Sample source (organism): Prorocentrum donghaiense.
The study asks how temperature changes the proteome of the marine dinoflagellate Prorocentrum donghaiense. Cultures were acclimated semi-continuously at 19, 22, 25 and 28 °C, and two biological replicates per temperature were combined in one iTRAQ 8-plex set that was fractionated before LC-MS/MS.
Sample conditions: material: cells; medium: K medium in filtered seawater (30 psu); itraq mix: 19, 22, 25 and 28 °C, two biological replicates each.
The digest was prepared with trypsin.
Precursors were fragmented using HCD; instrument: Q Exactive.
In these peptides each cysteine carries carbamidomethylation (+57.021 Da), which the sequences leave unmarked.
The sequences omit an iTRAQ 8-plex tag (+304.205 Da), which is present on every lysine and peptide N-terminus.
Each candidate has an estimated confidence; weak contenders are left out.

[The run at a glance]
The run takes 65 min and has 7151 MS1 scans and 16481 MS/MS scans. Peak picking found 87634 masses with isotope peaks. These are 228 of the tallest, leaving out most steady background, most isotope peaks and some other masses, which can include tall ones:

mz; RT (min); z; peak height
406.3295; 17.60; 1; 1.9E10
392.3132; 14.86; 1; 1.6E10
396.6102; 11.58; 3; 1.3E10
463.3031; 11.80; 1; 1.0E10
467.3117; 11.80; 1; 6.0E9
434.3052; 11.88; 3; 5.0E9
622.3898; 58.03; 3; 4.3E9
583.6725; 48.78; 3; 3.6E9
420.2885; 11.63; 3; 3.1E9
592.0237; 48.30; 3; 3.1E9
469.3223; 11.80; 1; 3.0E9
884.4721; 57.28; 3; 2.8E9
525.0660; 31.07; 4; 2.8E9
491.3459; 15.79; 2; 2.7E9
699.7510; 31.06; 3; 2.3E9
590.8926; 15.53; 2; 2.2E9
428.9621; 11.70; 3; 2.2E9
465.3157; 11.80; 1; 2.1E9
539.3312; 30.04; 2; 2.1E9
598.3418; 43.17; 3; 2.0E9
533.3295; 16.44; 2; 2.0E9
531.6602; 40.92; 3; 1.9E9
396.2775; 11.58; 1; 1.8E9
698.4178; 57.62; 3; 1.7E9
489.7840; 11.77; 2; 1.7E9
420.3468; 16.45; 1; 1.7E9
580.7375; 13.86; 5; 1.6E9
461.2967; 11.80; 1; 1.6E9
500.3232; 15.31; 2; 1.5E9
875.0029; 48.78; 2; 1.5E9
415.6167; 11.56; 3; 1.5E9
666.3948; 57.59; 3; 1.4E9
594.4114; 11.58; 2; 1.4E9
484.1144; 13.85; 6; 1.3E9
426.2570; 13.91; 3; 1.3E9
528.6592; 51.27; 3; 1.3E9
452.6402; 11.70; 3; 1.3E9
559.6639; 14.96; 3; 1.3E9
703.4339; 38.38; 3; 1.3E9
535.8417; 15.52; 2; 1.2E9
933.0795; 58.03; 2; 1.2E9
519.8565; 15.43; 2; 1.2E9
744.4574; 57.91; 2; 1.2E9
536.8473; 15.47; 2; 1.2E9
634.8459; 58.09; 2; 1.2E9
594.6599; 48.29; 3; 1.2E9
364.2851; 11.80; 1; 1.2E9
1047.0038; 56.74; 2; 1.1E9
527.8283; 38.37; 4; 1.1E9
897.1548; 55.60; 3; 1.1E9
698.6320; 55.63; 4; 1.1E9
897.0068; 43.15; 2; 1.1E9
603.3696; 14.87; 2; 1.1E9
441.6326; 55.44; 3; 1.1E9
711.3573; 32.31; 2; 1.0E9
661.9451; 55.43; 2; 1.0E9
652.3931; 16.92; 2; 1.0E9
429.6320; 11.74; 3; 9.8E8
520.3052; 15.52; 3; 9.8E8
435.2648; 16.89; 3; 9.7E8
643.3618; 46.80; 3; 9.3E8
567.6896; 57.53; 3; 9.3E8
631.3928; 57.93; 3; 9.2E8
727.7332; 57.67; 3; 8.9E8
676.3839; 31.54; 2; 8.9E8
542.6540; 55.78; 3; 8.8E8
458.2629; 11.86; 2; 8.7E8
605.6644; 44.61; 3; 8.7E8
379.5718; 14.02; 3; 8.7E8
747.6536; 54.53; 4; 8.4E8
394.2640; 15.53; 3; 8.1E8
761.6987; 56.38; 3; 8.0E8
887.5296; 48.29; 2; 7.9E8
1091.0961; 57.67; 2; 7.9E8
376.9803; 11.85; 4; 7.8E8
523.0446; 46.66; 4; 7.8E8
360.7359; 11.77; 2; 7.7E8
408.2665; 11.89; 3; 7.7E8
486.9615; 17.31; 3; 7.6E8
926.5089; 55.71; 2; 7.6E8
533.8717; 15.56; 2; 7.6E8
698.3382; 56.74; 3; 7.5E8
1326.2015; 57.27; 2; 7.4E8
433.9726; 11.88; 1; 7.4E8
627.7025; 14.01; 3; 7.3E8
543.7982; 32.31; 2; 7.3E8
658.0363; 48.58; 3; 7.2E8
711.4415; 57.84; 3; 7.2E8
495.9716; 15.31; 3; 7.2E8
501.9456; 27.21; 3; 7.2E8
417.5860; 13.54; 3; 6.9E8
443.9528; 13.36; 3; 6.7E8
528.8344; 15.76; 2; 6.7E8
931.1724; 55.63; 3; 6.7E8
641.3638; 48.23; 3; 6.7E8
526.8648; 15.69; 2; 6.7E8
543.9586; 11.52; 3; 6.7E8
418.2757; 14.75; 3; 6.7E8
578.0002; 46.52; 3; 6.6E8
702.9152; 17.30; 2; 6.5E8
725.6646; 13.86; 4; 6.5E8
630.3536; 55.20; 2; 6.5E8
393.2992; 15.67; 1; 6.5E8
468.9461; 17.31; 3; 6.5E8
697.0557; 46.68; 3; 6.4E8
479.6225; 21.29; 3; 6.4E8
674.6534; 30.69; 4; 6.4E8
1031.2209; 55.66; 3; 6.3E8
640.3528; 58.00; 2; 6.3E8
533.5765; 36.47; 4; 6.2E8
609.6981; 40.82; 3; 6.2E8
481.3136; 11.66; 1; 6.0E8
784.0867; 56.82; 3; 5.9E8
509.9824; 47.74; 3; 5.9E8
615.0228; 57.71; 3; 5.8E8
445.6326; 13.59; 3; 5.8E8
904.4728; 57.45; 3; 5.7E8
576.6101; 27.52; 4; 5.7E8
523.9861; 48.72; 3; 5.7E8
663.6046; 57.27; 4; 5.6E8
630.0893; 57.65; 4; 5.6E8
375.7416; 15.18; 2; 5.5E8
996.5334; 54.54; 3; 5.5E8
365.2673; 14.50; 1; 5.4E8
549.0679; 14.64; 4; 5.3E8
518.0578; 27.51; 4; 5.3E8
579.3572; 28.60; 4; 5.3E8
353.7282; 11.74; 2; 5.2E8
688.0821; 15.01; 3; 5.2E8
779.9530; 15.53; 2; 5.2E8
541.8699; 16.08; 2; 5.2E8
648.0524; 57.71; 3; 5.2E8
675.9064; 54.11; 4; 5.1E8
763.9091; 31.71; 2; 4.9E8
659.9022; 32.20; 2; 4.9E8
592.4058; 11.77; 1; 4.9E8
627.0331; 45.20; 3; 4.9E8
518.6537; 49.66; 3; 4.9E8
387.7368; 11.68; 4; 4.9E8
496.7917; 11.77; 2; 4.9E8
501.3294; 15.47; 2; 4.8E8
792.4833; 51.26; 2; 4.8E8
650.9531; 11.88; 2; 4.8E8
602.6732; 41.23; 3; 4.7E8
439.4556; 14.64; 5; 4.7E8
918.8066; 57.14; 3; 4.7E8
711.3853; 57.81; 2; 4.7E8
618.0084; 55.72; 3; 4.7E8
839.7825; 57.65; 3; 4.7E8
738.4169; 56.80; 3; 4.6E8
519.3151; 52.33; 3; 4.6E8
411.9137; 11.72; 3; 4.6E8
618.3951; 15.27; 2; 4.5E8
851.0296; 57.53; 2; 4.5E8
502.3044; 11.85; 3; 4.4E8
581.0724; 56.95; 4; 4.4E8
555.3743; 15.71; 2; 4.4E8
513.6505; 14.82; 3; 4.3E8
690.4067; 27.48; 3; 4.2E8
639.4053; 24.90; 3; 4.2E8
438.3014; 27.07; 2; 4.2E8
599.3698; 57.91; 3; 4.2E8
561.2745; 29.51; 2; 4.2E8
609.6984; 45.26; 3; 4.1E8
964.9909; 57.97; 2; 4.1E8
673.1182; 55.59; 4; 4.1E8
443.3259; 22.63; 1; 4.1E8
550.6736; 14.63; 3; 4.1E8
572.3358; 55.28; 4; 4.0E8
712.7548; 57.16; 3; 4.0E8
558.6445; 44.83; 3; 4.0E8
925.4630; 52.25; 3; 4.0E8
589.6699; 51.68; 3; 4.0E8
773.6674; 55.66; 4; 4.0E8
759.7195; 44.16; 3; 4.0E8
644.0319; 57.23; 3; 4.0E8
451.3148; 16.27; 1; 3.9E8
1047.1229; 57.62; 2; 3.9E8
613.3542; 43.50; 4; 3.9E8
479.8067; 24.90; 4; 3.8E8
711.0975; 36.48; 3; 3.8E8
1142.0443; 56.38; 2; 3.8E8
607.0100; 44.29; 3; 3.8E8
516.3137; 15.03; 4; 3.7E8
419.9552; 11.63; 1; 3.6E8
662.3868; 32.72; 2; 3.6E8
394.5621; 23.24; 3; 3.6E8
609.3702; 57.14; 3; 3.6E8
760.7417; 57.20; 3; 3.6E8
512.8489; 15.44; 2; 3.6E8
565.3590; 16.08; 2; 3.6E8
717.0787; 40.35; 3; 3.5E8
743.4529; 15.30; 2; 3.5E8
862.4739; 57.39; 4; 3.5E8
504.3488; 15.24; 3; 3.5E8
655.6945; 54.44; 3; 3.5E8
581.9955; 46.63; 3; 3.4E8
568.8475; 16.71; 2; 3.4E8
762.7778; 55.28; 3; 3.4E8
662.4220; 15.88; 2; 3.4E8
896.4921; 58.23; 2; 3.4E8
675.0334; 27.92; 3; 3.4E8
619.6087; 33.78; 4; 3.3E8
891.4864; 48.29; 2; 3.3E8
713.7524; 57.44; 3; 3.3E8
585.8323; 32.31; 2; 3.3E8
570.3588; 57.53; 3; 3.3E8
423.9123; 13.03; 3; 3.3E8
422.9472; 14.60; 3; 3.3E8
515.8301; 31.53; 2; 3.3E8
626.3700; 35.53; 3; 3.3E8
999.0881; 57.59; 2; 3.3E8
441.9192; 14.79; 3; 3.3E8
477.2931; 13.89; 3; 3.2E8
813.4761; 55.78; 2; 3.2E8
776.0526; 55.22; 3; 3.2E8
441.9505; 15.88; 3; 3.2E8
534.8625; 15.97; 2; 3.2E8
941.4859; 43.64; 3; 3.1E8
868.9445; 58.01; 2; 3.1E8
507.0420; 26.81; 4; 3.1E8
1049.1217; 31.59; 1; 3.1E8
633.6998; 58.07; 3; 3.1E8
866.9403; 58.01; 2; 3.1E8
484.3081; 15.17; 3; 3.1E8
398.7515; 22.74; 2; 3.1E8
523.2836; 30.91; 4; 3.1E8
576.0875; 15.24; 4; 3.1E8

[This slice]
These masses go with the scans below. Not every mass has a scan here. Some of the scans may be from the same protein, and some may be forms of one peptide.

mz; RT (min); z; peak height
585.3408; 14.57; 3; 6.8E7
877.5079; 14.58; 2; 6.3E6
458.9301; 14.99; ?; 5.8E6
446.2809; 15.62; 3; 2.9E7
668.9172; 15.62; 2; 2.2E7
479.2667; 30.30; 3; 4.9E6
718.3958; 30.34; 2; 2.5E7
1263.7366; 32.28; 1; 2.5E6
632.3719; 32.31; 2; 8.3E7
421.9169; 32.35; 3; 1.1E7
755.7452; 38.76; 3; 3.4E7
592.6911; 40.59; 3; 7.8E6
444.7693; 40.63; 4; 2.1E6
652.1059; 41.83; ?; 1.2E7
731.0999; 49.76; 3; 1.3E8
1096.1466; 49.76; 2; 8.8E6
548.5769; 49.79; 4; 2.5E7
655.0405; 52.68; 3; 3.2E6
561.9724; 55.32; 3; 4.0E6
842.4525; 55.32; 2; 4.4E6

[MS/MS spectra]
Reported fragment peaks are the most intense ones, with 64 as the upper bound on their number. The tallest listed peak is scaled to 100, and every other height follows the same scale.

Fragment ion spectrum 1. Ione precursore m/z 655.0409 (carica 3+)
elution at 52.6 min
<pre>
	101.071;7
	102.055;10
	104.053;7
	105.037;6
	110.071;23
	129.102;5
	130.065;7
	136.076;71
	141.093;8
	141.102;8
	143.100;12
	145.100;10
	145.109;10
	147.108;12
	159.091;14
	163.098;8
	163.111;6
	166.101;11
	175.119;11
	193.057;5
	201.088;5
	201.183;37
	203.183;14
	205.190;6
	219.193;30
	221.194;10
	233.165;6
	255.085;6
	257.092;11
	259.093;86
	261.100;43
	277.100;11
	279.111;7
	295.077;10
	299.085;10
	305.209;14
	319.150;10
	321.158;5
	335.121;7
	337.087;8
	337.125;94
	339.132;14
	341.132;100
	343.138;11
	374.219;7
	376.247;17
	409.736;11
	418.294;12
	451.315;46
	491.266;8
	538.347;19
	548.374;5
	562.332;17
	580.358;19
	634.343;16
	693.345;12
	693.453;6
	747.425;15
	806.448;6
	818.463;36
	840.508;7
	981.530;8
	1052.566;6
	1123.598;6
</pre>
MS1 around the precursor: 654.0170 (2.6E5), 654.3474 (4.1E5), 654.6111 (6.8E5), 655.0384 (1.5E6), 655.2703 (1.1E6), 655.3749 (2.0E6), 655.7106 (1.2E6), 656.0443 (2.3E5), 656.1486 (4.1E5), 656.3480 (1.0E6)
Annotation: 451.315: y1 | 580.358: y2 | 840.508: y4 | 634.343: b4 | 747.425: b5 | 818.463: b6 | 981.530: b7 | 1052.566: b8 | 1123.598: b9 | 101.071: immonium Q | 102.055: immonium E | 136.076: immonium Y | 305.209: tag ion
Putative IDs:
1. SQGGLAYAAFLEK (prob. 99%)

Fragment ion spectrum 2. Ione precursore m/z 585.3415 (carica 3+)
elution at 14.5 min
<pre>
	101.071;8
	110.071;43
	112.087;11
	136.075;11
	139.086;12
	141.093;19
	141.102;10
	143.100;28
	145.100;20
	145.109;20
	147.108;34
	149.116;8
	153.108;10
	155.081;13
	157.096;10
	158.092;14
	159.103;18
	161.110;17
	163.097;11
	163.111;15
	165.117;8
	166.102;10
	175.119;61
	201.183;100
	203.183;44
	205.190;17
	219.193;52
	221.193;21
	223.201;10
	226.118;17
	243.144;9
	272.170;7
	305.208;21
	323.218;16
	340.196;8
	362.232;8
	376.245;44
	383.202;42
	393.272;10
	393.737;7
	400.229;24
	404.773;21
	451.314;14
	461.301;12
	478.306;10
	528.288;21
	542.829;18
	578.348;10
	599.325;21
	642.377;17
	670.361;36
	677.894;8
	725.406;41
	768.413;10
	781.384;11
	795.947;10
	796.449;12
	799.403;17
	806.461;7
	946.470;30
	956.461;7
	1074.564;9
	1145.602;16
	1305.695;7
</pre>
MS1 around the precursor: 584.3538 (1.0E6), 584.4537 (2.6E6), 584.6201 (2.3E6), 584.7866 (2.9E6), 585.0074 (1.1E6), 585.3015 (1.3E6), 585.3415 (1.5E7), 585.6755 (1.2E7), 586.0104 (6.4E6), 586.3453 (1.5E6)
Annotation: 175.119: y1 | 400.229: y4 | 528.288: y6 | 599.325: y7 | 670.361: y8 | 799.403: y9 | 946.470: y10 | 376.245: b1 | 404.773: b2^2+ | 478.306: b3^2+ | 542.829: b4^2+ | 578.348: b5^2+ | 642.377: b7^2+ | 677.894: b8^2+ | 158.092: y1-NH3 | 383.202: y4-NH3 | 781.384: y9-H2O | 226.118: internal GAP | 112.087: immonium R-NH3
Putative IDs:
1. AKFEAAGAPGAR (prob. 99%)

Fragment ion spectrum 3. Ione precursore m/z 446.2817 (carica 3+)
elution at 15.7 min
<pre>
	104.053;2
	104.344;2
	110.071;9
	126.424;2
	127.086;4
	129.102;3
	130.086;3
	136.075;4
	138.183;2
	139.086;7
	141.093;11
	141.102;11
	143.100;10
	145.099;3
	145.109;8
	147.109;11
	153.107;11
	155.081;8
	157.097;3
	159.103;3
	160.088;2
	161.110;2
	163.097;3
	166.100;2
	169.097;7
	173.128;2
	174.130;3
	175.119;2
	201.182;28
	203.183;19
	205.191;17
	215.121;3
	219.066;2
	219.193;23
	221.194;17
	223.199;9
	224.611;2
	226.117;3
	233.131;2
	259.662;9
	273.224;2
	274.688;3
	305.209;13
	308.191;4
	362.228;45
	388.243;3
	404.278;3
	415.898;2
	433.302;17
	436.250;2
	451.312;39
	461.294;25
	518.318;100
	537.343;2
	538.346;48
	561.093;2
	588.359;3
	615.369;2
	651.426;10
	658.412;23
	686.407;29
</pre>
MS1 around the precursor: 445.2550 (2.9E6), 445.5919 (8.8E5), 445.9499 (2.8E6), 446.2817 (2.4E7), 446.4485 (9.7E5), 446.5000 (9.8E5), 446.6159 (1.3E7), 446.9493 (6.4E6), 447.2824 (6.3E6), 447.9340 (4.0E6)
Annotation: 451.312: y1 | 538.346: y2 | 651.426: y3 | 362.228: b1 | 461.294: b2 | 518.318: b3 | 615.369: b4 | 686.407: b5 | 433.302: a2 | 658.412: a5 | 127.086: internal GP-CO | 141.102: internal PA-CO | 155.081: internal GP | 169.097: internal PA | 226.117: internal GPA | 305.209: tag ion
Putative IDs:
1. GVGPALSK (prob. 90%)

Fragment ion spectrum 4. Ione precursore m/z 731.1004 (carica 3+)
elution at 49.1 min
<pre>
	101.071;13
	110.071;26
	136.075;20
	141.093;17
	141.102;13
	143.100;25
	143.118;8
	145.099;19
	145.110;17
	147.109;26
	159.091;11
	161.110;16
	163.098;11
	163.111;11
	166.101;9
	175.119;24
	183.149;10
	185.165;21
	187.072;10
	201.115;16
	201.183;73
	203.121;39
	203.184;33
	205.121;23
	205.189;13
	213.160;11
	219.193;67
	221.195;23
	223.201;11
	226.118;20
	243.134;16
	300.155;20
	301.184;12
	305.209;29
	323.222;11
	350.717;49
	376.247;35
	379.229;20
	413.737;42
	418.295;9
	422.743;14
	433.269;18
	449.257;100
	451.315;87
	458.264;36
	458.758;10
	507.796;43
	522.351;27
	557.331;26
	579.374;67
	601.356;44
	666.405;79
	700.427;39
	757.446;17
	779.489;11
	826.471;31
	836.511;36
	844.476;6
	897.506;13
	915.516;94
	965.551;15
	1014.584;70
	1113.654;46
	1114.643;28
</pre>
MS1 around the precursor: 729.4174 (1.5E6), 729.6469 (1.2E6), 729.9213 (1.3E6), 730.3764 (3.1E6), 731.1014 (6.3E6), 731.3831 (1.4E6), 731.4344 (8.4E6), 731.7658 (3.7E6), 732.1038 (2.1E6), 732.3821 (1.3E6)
Annotation: 451.315: y1 | 522.351: y2 | 579.374: y3 | 666.405: y4 | 779.489: y5 | 836.511: y6 | 965.551: y7 | 376.247: b1 | 433.269: b2 | 601.356: b4 | 700.427: b5 | 757.446: b6 | 844.476: b7 | 915.516: b8 | 1014.584: b9 | 1113.654: b10 | 826.471: b7-H2O | 897.506: b8-H2O | 185.165: internal VI-CO | 187.072: internal Q[Deamidated]G | 213.160: internal VI | 226.118: internal GPA | 243.134: internal IQ[Deamidated] | 300.155: internal IQ[Deamidated]G | 305.209: tag ion
Putative IDs:
1. AGPAVGSAVVIQ[Deamidated]GLSGAK (prob. 90%)

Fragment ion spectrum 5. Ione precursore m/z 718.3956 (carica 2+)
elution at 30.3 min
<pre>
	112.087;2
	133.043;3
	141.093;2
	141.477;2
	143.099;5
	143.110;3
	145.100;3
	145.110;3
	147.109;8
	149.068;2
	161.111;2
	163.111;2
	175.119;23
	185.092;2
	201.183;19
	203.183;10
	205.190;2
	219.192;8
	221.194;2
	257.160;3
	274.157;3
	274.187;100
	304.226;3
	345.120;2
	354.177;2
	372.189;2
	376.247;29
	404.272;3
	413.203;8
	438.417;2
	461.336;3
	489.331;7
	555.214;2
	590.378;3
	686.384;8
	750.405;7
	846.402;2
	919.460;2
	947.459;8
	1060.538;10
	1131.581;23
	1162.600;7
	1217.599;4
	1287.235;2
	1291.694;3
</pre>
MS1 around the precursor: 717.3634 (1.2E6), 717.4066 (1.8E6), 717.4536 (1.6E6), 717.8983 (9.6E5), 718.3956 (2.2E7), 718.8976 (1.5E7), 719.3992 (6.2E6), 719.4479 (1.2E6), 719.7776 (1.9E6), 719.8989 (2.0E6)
Annotation: 175.119: y1 | 274.187: y2 | 686.384: y6 | 846.402: y7 | 947.459: y8 | 1060.538: y9 | 376.247: b1 | 489.331: b2 | 590.378: b3 | 750.405: b4 | 1162.600: b8 | 257.160: y2-NH3 | 372.189: y3-NH3 | 461.336: a2 | 185.092: internal PS | 345.120: internal CPS | 413.203: internal PSLD | 112.087: immonium R-NH3 | 133.043: immonium C(cam)
Putative IDs:
1. ALTCPSLDVR (prob. 99%)

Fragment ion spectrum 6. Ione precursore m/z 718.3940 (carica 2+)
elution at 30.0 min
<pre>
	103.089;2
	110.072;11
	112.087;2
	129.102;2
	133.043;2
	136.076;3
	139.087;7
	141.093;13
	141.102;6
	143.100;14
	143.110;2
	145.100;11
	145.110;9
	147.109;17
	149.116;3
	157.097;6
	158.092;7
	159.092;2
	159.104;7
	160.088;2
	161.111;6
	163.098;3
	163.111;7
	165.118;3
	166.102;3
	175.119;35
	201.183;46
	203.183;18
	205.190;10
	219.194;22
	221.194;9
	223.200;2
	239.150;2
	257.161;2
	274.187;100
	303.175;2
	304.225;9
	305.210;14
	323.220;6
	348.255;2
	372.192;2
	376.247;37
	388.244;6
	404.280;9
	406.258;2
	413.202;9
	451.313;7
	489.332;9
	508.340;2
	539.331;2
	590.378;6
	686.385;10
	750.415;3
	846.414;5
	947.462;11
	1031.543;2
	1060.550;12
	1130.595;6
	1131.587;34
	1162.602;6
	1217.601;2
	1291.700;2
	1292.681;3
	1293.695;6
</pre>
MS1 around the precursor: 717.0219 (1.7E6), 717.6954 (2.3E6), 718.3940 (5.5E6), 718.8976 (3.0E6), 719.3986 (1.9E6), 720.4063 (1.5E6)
The same precursor as scan 5 and at about the same time. Shared peaks include scan 5's b4, b8, y1, y2, y6, y7, y8 and y9.
Annotation: 175.119: y1 | 274.187: y2 | 686.385: y6 | 846.414: y7 | 947.462: y8 | 1060.550: y9 | 376.247: b1 | 489.332: b2 | 590.378: b3 | 750.415: b4 | 1162.602: b8 | 158.092: y1-NH3 | 257.161: y2-NH3 | 372.192: y3-NH3 | 348.255: a1 | 413.202: internal PSLD | 112.087: immonium R-NH3 | 133.043: immonium C(cam)
Putative IDs:
1. ALTCPSLDVR (prob. 99%)

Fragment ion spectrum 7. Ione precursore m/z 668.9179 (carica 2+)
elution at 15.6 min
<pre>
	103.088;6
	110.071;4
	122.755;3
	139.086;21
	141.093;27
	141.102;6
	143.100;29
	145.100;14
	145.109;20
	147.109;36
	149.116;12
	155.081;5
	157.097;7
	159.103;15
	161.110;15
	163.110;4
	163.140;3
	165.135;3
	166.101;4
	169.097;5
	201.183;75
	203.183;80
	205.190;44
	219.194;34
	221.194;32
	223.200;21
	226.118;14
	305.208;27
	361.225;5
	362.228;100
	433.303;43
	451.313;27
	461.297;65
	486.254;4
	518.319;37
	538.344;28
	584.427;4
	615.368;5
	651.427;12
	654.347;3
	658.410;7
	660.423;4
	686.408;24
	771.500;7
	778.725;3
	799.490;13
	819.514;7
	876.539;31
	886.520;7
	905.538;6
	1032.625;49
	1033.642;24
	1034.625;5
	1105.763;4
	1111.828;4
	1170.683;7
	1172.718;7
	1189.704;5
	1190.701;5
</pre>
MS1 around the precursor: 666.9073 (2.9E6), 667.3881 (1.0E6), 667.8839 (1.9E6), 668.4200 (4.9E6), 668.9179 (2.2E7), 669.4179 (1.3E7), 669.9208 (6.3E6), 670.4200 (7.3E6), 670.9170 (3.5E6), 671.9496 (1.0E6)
Same neutral mass as scan 3, at another charge and at about the same time. Shared peaks include that scan's b1, b2, b3, b4, b5, y1, y2 and y3.
Annotation: 451.313: y1 | 538.344: y2 | 651.427: y3 | 819.514: y5 | 876.539: y6 | 362.228: b1 | 461.297: b2 | 518.319: b3 | 615.368: b4 | 686.408: b5 | 799.490: b6 | 886.520: b7 | 433.303: a2 | 658.410: a5 | 226.118: internal GPA | 305.208: tag ion
Putative IDs:
1. GVGPALSK (prob. 90%)

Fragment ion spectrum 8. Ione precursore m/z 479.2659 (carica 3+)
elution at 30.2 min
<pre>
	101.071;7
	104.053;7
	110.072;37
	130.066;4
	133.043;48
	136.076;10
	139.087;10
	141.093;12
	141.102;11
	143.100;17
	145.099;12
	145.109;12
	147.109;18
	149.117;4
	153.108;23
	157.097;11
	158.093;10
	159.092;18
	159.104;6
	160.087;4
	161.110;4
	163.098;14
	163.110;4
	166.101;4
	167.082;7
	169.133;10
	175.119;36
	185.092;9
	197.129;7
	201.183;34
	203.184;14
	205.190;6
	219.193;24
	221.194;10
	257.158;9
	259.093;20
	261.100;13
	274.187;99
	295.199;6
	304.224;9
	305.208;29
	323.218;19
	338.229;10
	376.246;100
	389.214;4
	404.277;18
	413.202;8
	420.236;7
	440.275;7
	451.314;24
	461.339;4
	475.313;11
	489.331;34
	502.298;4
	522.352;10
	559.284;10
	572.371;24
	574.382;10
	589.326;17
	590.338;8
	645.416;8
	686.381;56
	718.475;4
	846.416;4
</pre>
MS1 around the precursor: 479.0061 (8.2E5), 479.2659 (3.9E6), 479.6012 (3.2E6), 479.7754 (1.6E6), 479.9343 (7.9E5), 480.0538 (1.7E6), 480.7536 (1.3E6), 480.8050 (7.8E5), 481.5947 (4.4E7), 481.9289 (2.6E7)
Same neutral mass as scan 5, at another charge and at about the same time. The peaks in common include scan 5's b1, b2, y1, y2, y6 and y7.
Annotation: 175.119: y1 | 274.187: y2 | 389.214: y3 | 502.298: y4 | 589.326: y5 | 686.381: y6 | 846.416: y7 | 376.246: b1 | 489.331: b2 | 158.093: y1-NH3 | 257.158: y2-NH3 | 572.371: b3-H2O | 461.339: a2 | 413.202: internal PSLD | 133.043: immonium C(cam)
Putative IDs:
1. ALTCPSLDVR (prob. 99%)

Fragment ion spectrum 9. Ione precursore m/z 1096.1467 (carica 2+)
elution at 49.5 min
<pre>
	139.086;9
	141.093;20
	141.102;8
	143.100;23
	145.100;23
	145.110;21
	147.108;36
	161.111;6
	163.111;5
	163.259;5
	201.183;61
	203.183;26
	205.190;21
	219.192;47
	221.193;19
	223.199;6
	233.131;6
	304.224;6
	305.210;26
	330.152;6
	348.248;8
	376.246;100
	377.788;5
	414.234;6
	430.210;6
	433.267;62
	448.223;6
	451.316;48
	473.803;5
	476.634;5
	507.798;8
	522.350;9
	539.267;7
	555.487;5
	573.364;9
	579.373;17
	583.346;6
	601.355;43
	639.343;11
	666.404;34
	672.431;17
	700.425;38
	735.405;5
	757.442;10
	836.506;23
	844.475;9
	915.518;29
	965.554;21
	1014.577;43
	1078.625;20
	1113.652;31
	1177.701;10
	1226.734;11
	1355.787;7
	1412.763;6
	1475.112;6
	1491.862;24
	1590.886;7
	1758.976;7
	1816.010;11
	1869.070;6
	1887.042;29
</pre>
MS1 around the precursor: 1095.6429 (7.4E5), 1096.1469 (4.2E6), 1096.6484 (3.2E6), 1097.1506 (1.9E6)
Same neutral mass as scan 4, in a different charge state and at about the same time. Recurring here: scan 4's b9, b10, y1, y2, y3, y4, y6 and y7.
Annotation: 451.316: y1 | 522.350: y2 | 579.373: y3 | 666.404: y4 | 836.506: y6 | 965.554: y7 | 1078.625: y8 | 1177.701: y9 | 1491.862: y13 | 1816.010: y17 | 376.246: b1 | 433.267: b2 | 601.355: b4 | 700.425: b5 | 757.442: b6 | 844.475: b7 | 915.518: b8 | 1014.577: b9 | 1113.652: b10 | 1226.734: b11 | 1355.787: b12 | 583.346: b4-H2O | 348.248: a1 | 573.364: a4 | 672.431: a5 | 305.210: tag ion
Putative IDs:
1. AGPAVGSAVVIQ[Deamidated]GLSGAK (prob. 99%)

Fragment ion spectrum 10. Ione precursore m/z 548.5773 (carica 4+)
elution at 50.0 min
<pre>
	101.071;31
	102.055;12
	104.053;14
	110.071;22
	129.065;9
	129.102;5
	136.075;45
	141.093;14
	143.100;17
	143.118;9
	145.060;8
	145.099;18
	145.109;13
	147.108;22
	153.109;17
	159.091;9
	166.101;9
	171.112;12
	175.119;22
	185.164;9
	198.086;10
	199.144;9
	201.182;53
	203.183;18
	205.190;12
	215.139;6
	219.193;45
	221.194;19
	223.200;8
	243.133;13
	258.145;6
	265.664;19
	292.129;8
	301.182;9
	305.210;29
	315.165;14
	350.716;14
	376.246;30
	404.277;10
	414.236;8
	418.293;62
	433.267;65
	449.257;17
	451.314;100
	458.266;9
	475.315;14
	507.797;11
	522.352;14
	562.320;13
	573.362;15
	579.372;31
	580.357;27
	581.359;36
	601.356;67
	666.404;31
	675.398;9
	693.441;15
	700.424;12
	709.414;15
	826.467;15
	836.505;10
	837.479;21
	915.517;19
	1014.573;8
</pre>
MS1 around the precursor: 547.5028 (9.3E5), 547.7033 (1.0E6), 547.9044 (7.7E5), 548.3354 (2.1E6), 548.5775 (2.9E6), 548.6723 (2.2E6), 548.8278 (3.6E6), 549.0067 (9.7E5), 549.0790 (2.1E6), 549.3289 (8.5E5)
Same neutral mass as scan 4, at another charge. The peaks in common include that scan's b5, b8, b9, y1, y2, y3, y4 and y6.
Annotation: 451.314: y1 | 522.352: y2 | 579.372: y3 | 666.404: y4 | 836.505: y6 | 376.246: b1 | 433.267: b2 | 601.356: b4 | 700.424: b5 | 915.517: b8 | 1014.573: b9 | 709.414: y12-NH3^2+ | 826.467: b7-H2O | 573.362: a4 | 258.145: internal SAV | 315.165: internal AVGS | 305.210: tag ion
Putative IDs:
1. AGPAVGSAVVIQ[Deamidated]GLSGAK (prob. 75%)
2. AGPAVGSAVVIQGLSGAK via the M+1 peak (prob. 15%)
The 1 Da shift has two readings: isotope or deamidation.

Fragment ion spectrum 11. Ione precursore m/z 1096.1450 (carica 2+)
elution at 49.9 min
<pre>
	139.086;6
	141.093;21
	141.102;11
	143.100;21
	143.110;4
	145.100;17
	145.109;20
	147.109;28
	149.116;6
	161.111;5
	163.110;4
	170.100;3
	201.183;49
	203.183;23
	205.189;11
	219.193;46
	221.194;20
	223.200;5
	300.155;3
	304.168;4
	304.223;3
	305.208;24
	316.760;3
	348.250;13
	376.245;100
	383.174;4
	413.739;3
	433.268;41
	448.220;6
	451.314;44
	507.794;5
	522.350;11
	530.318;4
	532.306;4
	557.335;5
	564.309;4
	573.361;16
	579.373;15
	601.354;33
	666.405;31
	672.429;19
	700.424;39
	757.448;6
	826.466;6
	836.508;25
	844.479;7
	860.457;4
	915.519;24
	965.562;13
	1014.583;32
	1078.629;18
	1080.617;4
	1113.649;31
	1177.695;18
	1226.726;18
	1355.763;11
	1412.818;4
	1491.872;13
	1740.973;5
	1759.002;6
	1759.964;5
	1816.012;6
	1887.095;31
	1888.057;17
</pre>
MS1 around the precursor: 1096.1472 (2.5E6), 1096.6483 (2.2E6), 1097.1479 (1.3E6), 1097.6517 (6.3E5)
The same precursor as scan 9 and at about the same time. Recurring here: that scan's y3, y4, y6, y7, y8, y9, y13 and y17.
Annotation: 451.314: y1 | 522.350: y2 | 579.373: y3 | 666.405: y4 | 836.508: y6 | 965.562: y7 | 1078.629: y8 | 1177.695: y9 | 1491.872: y13 | 1759.002: y16 | 1816.012: y17 | 376.245: b1 | 433.268: b2 | 530.318: b3 | 601.354: b4 | 700.424: b5 | 757.448: b6 | 844.479: b7 | 915.519: b8 | 1014.583: b9 | 1113.649: b10 | 1226.726: b11 | 1355.763: b12 | 1412.818: b13 | 1740.973: b17 | 826.466: b7-H2O | 348.250: a1 | 573.361: a4 | 672.429: a5 | 300.155: internal IQ[Deamidated]G | 305.208: tag ion
Putative IDs:
1. AGPAVGSAVVIQ[Deamidated]GLSGAK (prob. 99%)

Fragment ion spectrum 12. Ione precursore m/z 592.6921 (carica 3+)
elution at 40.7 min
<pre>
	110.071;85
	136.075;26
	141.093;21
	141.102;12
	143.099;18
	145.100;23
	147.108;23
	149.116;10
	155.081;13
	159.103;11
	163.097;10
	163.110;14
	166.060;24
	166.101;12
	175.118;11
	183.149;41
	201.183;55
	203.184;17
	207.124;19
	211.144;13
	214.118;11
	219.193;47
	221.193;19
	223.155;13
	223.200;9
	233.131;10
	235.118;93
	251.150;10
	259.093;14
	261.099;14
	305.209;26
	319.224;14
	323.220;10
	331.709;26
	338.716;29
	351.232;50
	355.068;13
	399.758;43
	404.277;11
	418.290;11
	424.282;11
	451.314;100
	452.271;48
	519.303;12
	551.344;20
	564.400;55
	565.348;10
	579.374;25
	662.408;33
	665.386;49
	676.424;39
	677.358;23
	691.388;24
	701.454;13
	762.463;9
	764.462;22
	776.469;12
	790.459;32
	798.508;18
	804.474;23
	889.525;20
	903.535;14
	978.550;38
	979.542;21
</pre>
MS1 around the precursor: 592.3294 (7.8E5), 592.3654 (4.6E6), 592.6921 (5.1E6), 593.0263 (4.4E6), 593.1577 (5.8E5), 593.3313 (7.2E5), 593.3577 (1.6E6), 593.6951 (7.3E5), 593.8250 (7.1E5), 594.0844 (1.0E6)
Annotation: 451.314: y1 | 564.400: y2 | 701.454: y3 | 351.232: y3^2+ | 798.508: y4 | 399.758: y4^2+ | 551.344: b2 | 665.386: b3 | 764.462: b4 | 978.550: b6 | 424.282: a1 | 110.071: immonium H | 305.209: tag ion
Putative IDs:
1. FVNVVDPHIK (prob. 95%)

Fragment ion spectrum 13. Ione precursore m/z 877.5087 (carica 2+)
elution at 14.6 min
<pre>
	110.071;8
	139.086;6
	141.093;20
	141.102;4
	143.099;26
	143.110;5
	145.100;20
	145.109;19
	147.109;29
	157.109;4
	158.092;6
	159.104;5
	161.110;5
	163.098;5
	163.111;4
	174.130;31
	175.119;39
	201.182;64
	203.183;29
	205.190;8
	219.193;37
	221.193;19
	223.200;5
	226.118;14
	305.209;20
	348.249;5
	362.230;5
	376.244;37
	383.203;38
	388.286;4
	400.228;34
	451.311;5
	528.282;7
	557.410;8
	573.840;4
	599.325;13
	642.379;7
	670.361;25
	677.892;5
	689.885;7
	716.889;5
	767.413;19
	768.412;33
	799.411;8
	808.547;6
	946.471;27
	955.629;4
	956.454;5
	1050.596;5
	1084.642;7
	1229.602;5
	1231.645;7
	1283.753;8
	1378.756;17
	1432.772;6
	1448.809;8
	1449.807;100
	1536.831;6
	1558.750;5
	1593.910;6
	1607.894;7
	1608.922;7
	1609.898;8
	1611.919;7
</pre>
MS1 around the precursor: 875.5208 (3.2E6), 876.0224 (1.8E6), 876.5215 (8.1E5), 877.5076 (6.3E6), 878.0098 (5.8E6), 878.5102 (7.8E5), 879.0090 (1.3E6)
Same neutral mass as scan 2, in a different charge state and at about the same time. Shared peaks include that scan's b8^2+, y1, y4, y6, y7, y8, y9 and y10.
Annotation: 175.119: y1 | 400.228: y4 | 528.282: y6 | 599.325: y7 | 670.361: y8 | 799.411: y9 | 946.471: y10 | 1378.756: y11 | 689.885: y11^2+ | 376.244: b1 | 808.547: b2 | 955.629: b3 | 1084.642: b4 | 1283.753: b7 | 642.379: b7^2+ | 677.892: b8^2+ | 157.109: y1-H2O | 158.092: y1-NH3 | 383.203: y4-NH3 | 348.249: a1 | 226.118: internal GAP | 305.209: tag ion
Putative IDs:
1. AKFEAAGAPGAR (prob. 99%)

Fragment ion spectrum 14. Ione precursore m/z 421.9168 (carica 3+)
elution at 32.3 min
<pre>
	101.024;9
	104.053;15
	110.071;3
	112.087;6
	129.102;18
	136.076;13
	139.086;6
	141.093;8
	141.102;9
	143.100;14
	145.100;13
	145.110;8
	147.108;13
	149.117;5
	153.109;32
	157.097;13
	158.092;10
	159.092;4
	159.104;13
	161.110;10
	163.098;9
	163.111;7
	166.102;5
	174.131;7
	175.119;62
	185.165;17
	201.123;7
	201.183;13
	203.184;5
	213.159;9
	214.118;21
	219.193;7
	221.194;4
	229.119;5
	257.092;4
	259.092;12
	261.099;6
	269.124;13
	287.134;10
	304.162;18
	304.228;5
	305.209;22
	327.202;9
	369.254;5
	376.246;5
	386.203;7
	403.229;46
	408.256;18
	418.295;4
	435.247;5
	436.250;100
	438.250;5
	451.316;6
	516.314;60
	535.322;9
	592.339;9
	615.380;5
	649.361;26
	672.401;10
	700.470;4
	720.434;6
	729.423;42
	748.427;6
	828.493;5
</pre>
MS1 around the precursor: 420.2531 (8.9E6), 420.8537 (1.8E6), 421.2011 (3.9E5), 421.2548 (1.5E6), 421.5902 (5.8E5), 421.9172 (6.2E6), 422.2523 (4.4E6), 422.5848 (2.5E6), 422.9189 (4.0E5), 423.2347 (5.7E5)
Annotation: 175.119: y1 | 304.162: y2 | 403.229: y3 | 516.314: y4 | 615.380: y5 | 672.401: y6 | 729.423: y7 | 828.493: y8 | 436.250: b1 | 535.322: b2 | 592.339: b3 | 649.361: b4 | 748.427: b5 | 158.092: y1-NH3 | 287.134: y2-NH3 | 386.203: y3-NH3 | 408.256: a1 | 720.434: a5 | 129.102: internal VG-CO | 157.097: internal VG | 185.165: internal VL-CO | 201.123: internal VE-CO | 213.159: internal VL | 214.118: internal VGG | 229.119: internal VE | 327.202: internal GGVL | 104.053: immonium M | 112.087: immonium R-NH3 | 305.209: tag ion
Putative IDs:
1. MVGGVLVER (prob. 99%)

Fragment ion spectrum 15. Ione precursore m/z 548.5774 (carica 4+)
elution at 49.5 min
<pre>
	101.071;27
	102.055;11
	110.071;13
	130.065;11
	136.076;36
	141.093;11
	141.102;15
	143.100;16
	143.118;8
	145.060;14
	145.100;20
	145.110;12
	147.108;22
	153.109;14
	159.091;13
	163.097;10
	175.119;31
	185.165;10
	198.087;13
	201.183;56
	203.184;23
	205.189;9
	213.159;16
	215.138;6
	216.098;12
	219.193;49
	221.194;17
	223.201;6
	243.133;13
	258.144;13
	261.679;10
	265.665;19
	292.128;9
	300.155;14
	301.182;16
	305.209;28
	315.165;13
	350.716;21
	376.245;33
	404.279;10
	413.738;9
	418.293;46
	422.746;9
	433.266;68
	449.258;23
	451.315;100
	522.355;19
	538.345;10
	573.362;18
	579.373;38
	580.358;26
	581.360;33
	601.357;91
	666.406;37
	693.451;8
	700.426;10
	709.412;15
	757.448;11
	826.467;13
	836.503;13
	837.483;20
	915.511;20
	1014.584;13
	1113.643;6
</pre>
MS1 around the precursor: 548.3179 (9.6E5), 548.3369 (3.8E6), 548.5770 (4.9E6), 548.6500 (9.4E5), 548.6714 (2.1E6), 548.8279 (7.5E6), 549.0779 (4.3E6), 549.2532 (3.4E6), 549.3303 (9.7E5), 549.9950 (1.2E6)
Same neutral mass as scan 4, at another charge and at about the same time. Recurring here: that scan's b8, b9, b10, y1, y2, y3, y4 and y6.
Annotation: 451.315: y1 | 522.355: y2 | 261.679: y2^2+ | 579.373: y3 | 666.406: y4 | 836.503: y6 | 376.245: b1 | 433.266: b2 | 601.357: b4 | 700.426: b5 | 757.448: b6 | 915.511: b8 | 1014.584: b9 | 1113.643: b10 | 580.358: y9-H2O^2+ | 709.412: y12-NH3^2+ | 826.467: b7-H2O | 573.362: a4 | 198.087: internal GSA-H2O | 216.098: internal GSA | 258.144: internal SAV | 300.155: internal IQ[Deamidated]G | 315.165: internal AVGS | 305.209: tag ion
Putative IDs:
1. AGPAVGSAVVIQ[Deamidated]GLSGAK (prob. 70%)
2. AGPAVGSAVVIQGLSGAK via the M+1 peak (prob. 20%)
The 1 Da shift has two readings: isotope or deamidation.

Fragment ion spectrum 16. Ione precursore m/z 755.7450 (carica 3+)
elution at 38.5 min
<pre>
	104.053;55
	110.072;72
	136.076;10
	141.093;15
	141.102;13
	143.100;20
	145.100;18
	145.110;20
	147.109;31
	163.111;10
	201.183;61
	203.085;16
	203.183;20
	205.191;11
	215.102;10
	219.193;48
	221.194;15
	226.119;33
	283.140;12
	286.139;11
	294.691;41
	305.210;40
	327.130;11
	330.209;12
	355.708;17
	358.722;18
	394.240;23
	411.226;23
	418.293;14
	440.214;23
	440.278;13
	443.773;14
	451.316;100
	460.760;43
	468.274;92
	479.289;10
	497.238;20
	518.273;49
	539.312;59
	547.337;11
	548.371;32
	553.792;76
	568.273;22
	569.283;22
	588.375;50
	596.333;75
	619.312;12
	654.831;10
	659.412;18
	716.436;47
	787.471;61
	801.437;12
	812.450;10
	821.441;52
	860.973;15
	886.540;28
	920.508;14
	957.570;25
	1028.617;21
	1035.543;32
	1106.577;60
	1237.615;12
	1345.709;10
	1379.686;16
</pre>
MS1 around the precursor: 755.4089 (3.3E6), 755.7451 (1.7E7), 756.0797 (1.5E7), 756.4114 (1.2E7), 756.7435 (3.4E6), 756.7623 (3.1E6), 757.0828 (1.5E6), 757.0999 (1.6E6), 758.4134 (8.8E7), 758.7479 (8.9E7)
Annotation: 451.316: y1 | 588.375: y2 | 294.691: y2^2+ | 659.412: y3 | 330.209: y3^2+ | 716.436: y4 | 358.722: y4^2+ | 787.471: y5 | 394.240: y5^2+ | 886.540: y6 | 443.773: y6^2+ | 957.570: y7 | 479.289: y7^2+ | 1028.617: y8 | 1345.709: y11 | 468.274: b1 | 539.312: b2 | 596.333: b3 | 821.441: b5 | 920.508: b6 | 1035.543: b7 | 1106.577: b8 | 1237.615: b9 | 1379.686: b11 | 440.278: a1 | 203.085: internal AM | 215.102: internal VD | 226.119: internal PQ | 283.140: internal GPQ | 286.139: internal VDA | 440.214: internal PQVD | 104.053: immonium M | 110.072: immonium H | 136.076: immonium Y | 305.210: tag ion
Putative IDs:
1. YAGPQVDAMAAVAGAHK (prob. 99%)

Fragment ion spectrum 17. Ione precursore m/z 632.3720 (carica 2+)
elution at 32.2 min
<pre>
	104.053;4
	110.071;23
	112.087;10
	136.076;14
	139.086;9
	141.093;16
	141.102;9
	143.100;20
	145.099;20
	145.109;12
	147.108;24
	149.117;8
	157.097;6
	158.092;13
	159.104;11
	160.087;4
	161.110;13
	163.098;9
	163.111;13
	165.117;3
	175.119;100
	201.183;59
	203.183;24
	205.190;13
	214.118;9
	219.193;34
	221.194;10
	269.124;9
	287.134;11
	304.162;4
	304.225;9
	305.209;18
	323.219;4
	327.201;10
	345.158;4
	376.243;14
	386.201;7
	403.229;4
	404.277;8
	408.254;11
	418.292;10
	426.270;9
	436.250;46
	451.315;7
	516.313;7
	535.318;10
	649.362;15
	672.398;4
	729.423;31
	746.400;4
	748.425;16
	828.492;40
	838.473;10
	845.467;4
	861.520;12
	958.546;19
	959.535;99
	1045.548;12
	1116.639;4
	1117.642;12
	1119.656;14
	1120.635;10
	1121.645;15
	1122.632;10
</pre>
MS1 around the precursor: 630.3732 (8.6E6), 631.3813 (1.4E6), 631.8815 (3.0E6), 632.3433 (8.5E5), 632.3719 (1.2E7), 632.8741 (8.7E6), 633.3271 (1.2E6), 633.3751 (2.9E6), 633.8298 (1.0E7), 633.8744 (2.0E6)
The same neutral mass as scan 14, in a different charge state and at about the same time. Shared peaks include that scan's b5, y1, y2, y3, y4, y6, y7 and y8.
Annotation: 175.119: y1 | 304.162: y2 | 403.229: y3 | 516.313: y4 | 672.398: y6 | 729.423: y7 | 828.492: y8 | 436.250: b1 | 535.318: b2 | 649.362: b4 | 748.425: b5 | 861.520: b6 | 158.092: y1-NH3 | 287.134: y2-NH3 | 386.201: y3-NH3 | 408.254: a1 | 214.118: internal VGG | 327.201: internal GGVL | 104.053: immonium M | 112.087: immonium R-NH3
Putative IDs:
1. MVGGVLVER (prob. 99%)

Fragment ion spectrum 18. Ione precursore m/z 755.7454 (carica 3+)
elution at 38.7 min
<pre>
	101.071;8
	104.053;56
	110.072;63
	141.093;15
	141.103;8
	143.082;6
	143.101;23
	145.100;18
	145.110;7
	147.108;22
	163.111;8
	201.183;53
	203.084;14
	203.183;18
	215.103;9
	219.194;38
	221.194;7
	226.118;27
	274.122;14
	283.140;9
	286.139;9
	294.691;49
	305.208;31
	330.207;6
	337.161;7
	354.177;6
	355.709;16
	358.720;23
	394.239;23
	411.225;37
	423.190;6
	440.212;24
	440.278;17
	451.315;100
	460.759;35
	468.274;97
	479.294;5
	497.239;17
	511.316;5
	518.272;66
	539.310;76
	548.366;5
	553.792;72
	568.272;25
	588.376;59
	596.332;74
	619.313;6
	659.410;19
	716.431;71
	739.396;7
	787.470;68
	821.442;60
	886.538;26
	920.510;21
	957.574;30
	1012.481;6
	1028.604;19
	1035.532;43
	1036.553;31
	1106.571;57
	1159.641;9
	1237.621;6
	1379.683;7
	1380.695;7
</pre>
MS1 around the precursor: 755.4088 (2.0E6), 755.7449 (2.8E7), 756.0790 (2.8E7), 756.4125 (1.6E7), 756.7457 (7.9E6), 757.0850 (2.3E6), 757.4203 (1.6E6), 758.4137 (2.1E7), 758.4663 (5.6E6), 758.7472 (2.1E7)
The same precursor as scan 16 and at about the same time. The peaks in common include scan 16's y4, y4^2+, y5, y5^2+, y6, y7, y7^2+ and y8.
Annotation: 451.315: y1 | 588.376: y2 | 294.691: y2^2+ | 659.410: y3 | 330.207: y3^2+ | 716.431: y4 | 358.720: y4^2+ | 787.470: y5 | 394.239: y5^2+ | 886.538: y6 | 957.574: y7 | 479.294: y7^2+ | 1028.604: y8 | 1159.641: y9 | 468.274: b1 | 539.310: b2 | 596.332: b3 | 821.442: b5 | 920.510: b6 | 1035.532: b7 | 1106.571: b8 | 1237.621: b9 | 1379.683: b11 | 440.278: a1 | 511.316: a2 | 143.082: internal AA | 203.084: internal AM | 215.103: internal VD | 226.118: internal PQ | 274.122: internal AMA | 283.140: internal GPQ | 286.139: internal VDA | 337.161: internal AGAH | 354.177: internal AGPQ | 440.212: internal PQVD | 101.071: immonium Q | 104.053: immonium M | 110.072: immonium H | 305.208: tag ion | 1380.695: b11 M+1
Putative IDs:
1. YAGPQVDAMAAVAGAHK (prob. 99%)

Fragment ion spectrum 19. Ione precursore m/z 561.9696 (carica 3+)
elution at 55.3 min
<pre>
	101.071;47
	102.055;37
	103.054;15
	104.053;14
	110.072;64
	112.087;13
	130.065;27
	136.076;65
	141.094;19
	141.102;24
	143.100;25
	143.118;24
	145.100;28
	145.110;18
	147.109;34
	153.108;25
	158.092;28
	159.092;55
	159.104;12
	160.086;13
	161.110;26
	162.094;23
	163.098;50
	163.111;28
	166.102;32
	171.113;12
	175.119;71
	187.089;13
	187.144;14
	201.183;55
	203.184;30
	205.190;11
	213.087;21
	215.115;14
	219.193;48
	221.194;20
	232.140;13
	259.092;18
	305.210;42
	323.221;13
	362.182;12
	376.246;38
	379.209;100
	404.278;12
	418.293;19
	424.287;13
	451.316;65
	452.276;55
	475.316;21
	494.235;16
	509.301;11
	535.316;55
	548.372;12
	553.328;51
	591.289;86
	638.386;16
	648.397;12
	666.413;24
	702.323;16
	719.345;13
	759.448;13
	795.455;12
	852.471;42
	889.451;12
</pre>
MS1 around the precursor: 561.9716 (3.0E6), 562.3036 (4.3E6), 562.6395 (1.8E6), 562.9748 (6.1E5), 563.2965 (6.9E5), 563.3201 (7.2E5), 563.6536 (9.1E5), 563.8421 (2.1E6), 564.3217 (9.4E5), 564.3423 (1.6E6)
Annotation: 175.119: y1 | 232.140: y2 | 379.209: y3 | 494.235: y4 | 591.289: y5 | 719.345: y6 | 889.451: y8 | 452.276: b1 | 553.328: b2 | 666.413: b3 | 795.455: b4 | 852.471: b5 | 158.092: y1-NH3 | 215.115: y2-NH3 | 362.182: y3-NH3 | 702.323: y6-NH3 | 535.316: b2-H2O | 648.397: b3-H2O | 424.287: a1 | 101.071: immonium Q | 102.055: immonium E | 112.087: immonium R-NH3 | 305.210: tag ion
Putative IDs:
1. FTIEGLQPDFGR (prob. 99%)

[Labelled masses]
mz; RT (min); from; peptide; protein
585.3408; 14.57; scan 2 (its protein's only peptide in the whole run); AKFEAAGAPGAR; Superoxide dismutase [Fe] (A0ABN9RYX8) (rests on one peptide)
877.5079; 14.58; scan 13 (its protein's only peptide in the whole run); AKFEAAGAPGAR; Superoxide dismutase [Fe] (A0ABN9RYX8) (rests on one peptide)
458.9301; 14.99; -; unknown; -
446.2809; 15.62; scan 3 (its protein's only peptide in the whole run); GVGPALSK; Competence protein ComEA (A0ABN9Q6V5) (rests on one peptide)
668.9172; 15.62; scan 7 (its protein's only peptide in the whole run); GVGPALSK; Competence protein ComEA (A0ABN9Q6V5) (rests on one peptide)
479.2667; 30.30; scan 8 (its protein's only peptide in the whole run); ALTCPSLDVR; Clathrin/coatomer adaptor adaptin-like N-terminal domain-containing protein (A0ABN9VZ93) (rests on one peptide)
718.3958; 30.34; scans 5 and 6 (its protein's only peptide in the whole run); ALTCPSLDVR; Clathrin/coatomer adaptor adaptin-like N-terminal domain-containing protein (A0ABN9VZ93) (rests on one peptide)
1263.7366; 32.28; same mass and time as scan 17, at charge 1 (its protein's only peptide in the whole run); MVGGVLVER; Prefoldin subunit 2 (A0ABN9QHX3) (rests on one peptide)
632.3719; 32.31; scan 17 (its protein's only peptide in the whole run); MVGGVLVER; Prefoldin subunit 2 (A0ABN9QHX3) (rests on one peptide)
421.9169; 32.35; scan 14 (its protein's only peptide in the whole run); MVGGVLVER; Prefoldin subunit 2 (A0ABN9QHX3) (rests on one peptide)
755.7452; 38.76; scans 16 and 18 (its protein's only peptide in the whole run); YAGPQVDAMAAVAGAHK; PCI domain-containing protein (A0ABN9W960) (rests on one peptide)
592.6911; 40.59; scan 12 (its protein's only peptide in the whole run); FVNVVDPHIK; Glycoside hydrolase family 31 N-terminal domain-containing protein (A0ABN9PFH8) (rests on one peptide)
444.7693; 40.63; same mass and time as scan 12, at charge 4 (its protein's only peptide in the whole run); FVNVVDPHIK; Glycoside hydrolase family 31 N-terminal domain-containing protein (A0ABN9PFH8) (rests on one peptide)
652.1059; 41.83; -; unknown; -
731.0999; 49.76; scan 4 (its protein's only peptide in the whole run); AGPAVGSAVVIQ[Deamidated]GLSGAK; EF-hand domain-containing protein (A0ABN9WA77) (rests on one peptide)
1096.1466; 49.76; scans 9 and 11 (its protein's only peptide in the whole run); AGPAVGSAVVIQ[Deamidated]GLSGAK; EF-hand domain-containing protein (A0ABN9WA77) (rests on one peptide)
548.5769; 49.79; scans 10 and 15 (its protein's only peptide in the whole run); AGPAVGSAVVIQ[Deamidated]GLSGAK (uncertain); EF-hand domain-containing protein (A0ABN9WA77) (rests on one peptide)
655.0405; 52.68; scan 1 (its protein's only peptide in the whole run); SQGGLAYAAFLEK; Uncharacterized protein (A0ABN9Q0X9) (rests on one peptide)
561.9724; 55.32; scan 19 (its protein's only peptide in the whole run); FTIEGLQPDFGR; Vacuolar protein sorting-associated protein 51 homolog (A0ABN9UUP7) (rests on one peptide)
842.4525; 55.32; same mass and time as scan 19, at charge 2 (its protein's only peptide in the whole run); FTIEGLQPDFGR; Vacuolar protein sorting-associated protein 51 homolog (A0ABN9UUP7) (rests on one peptide)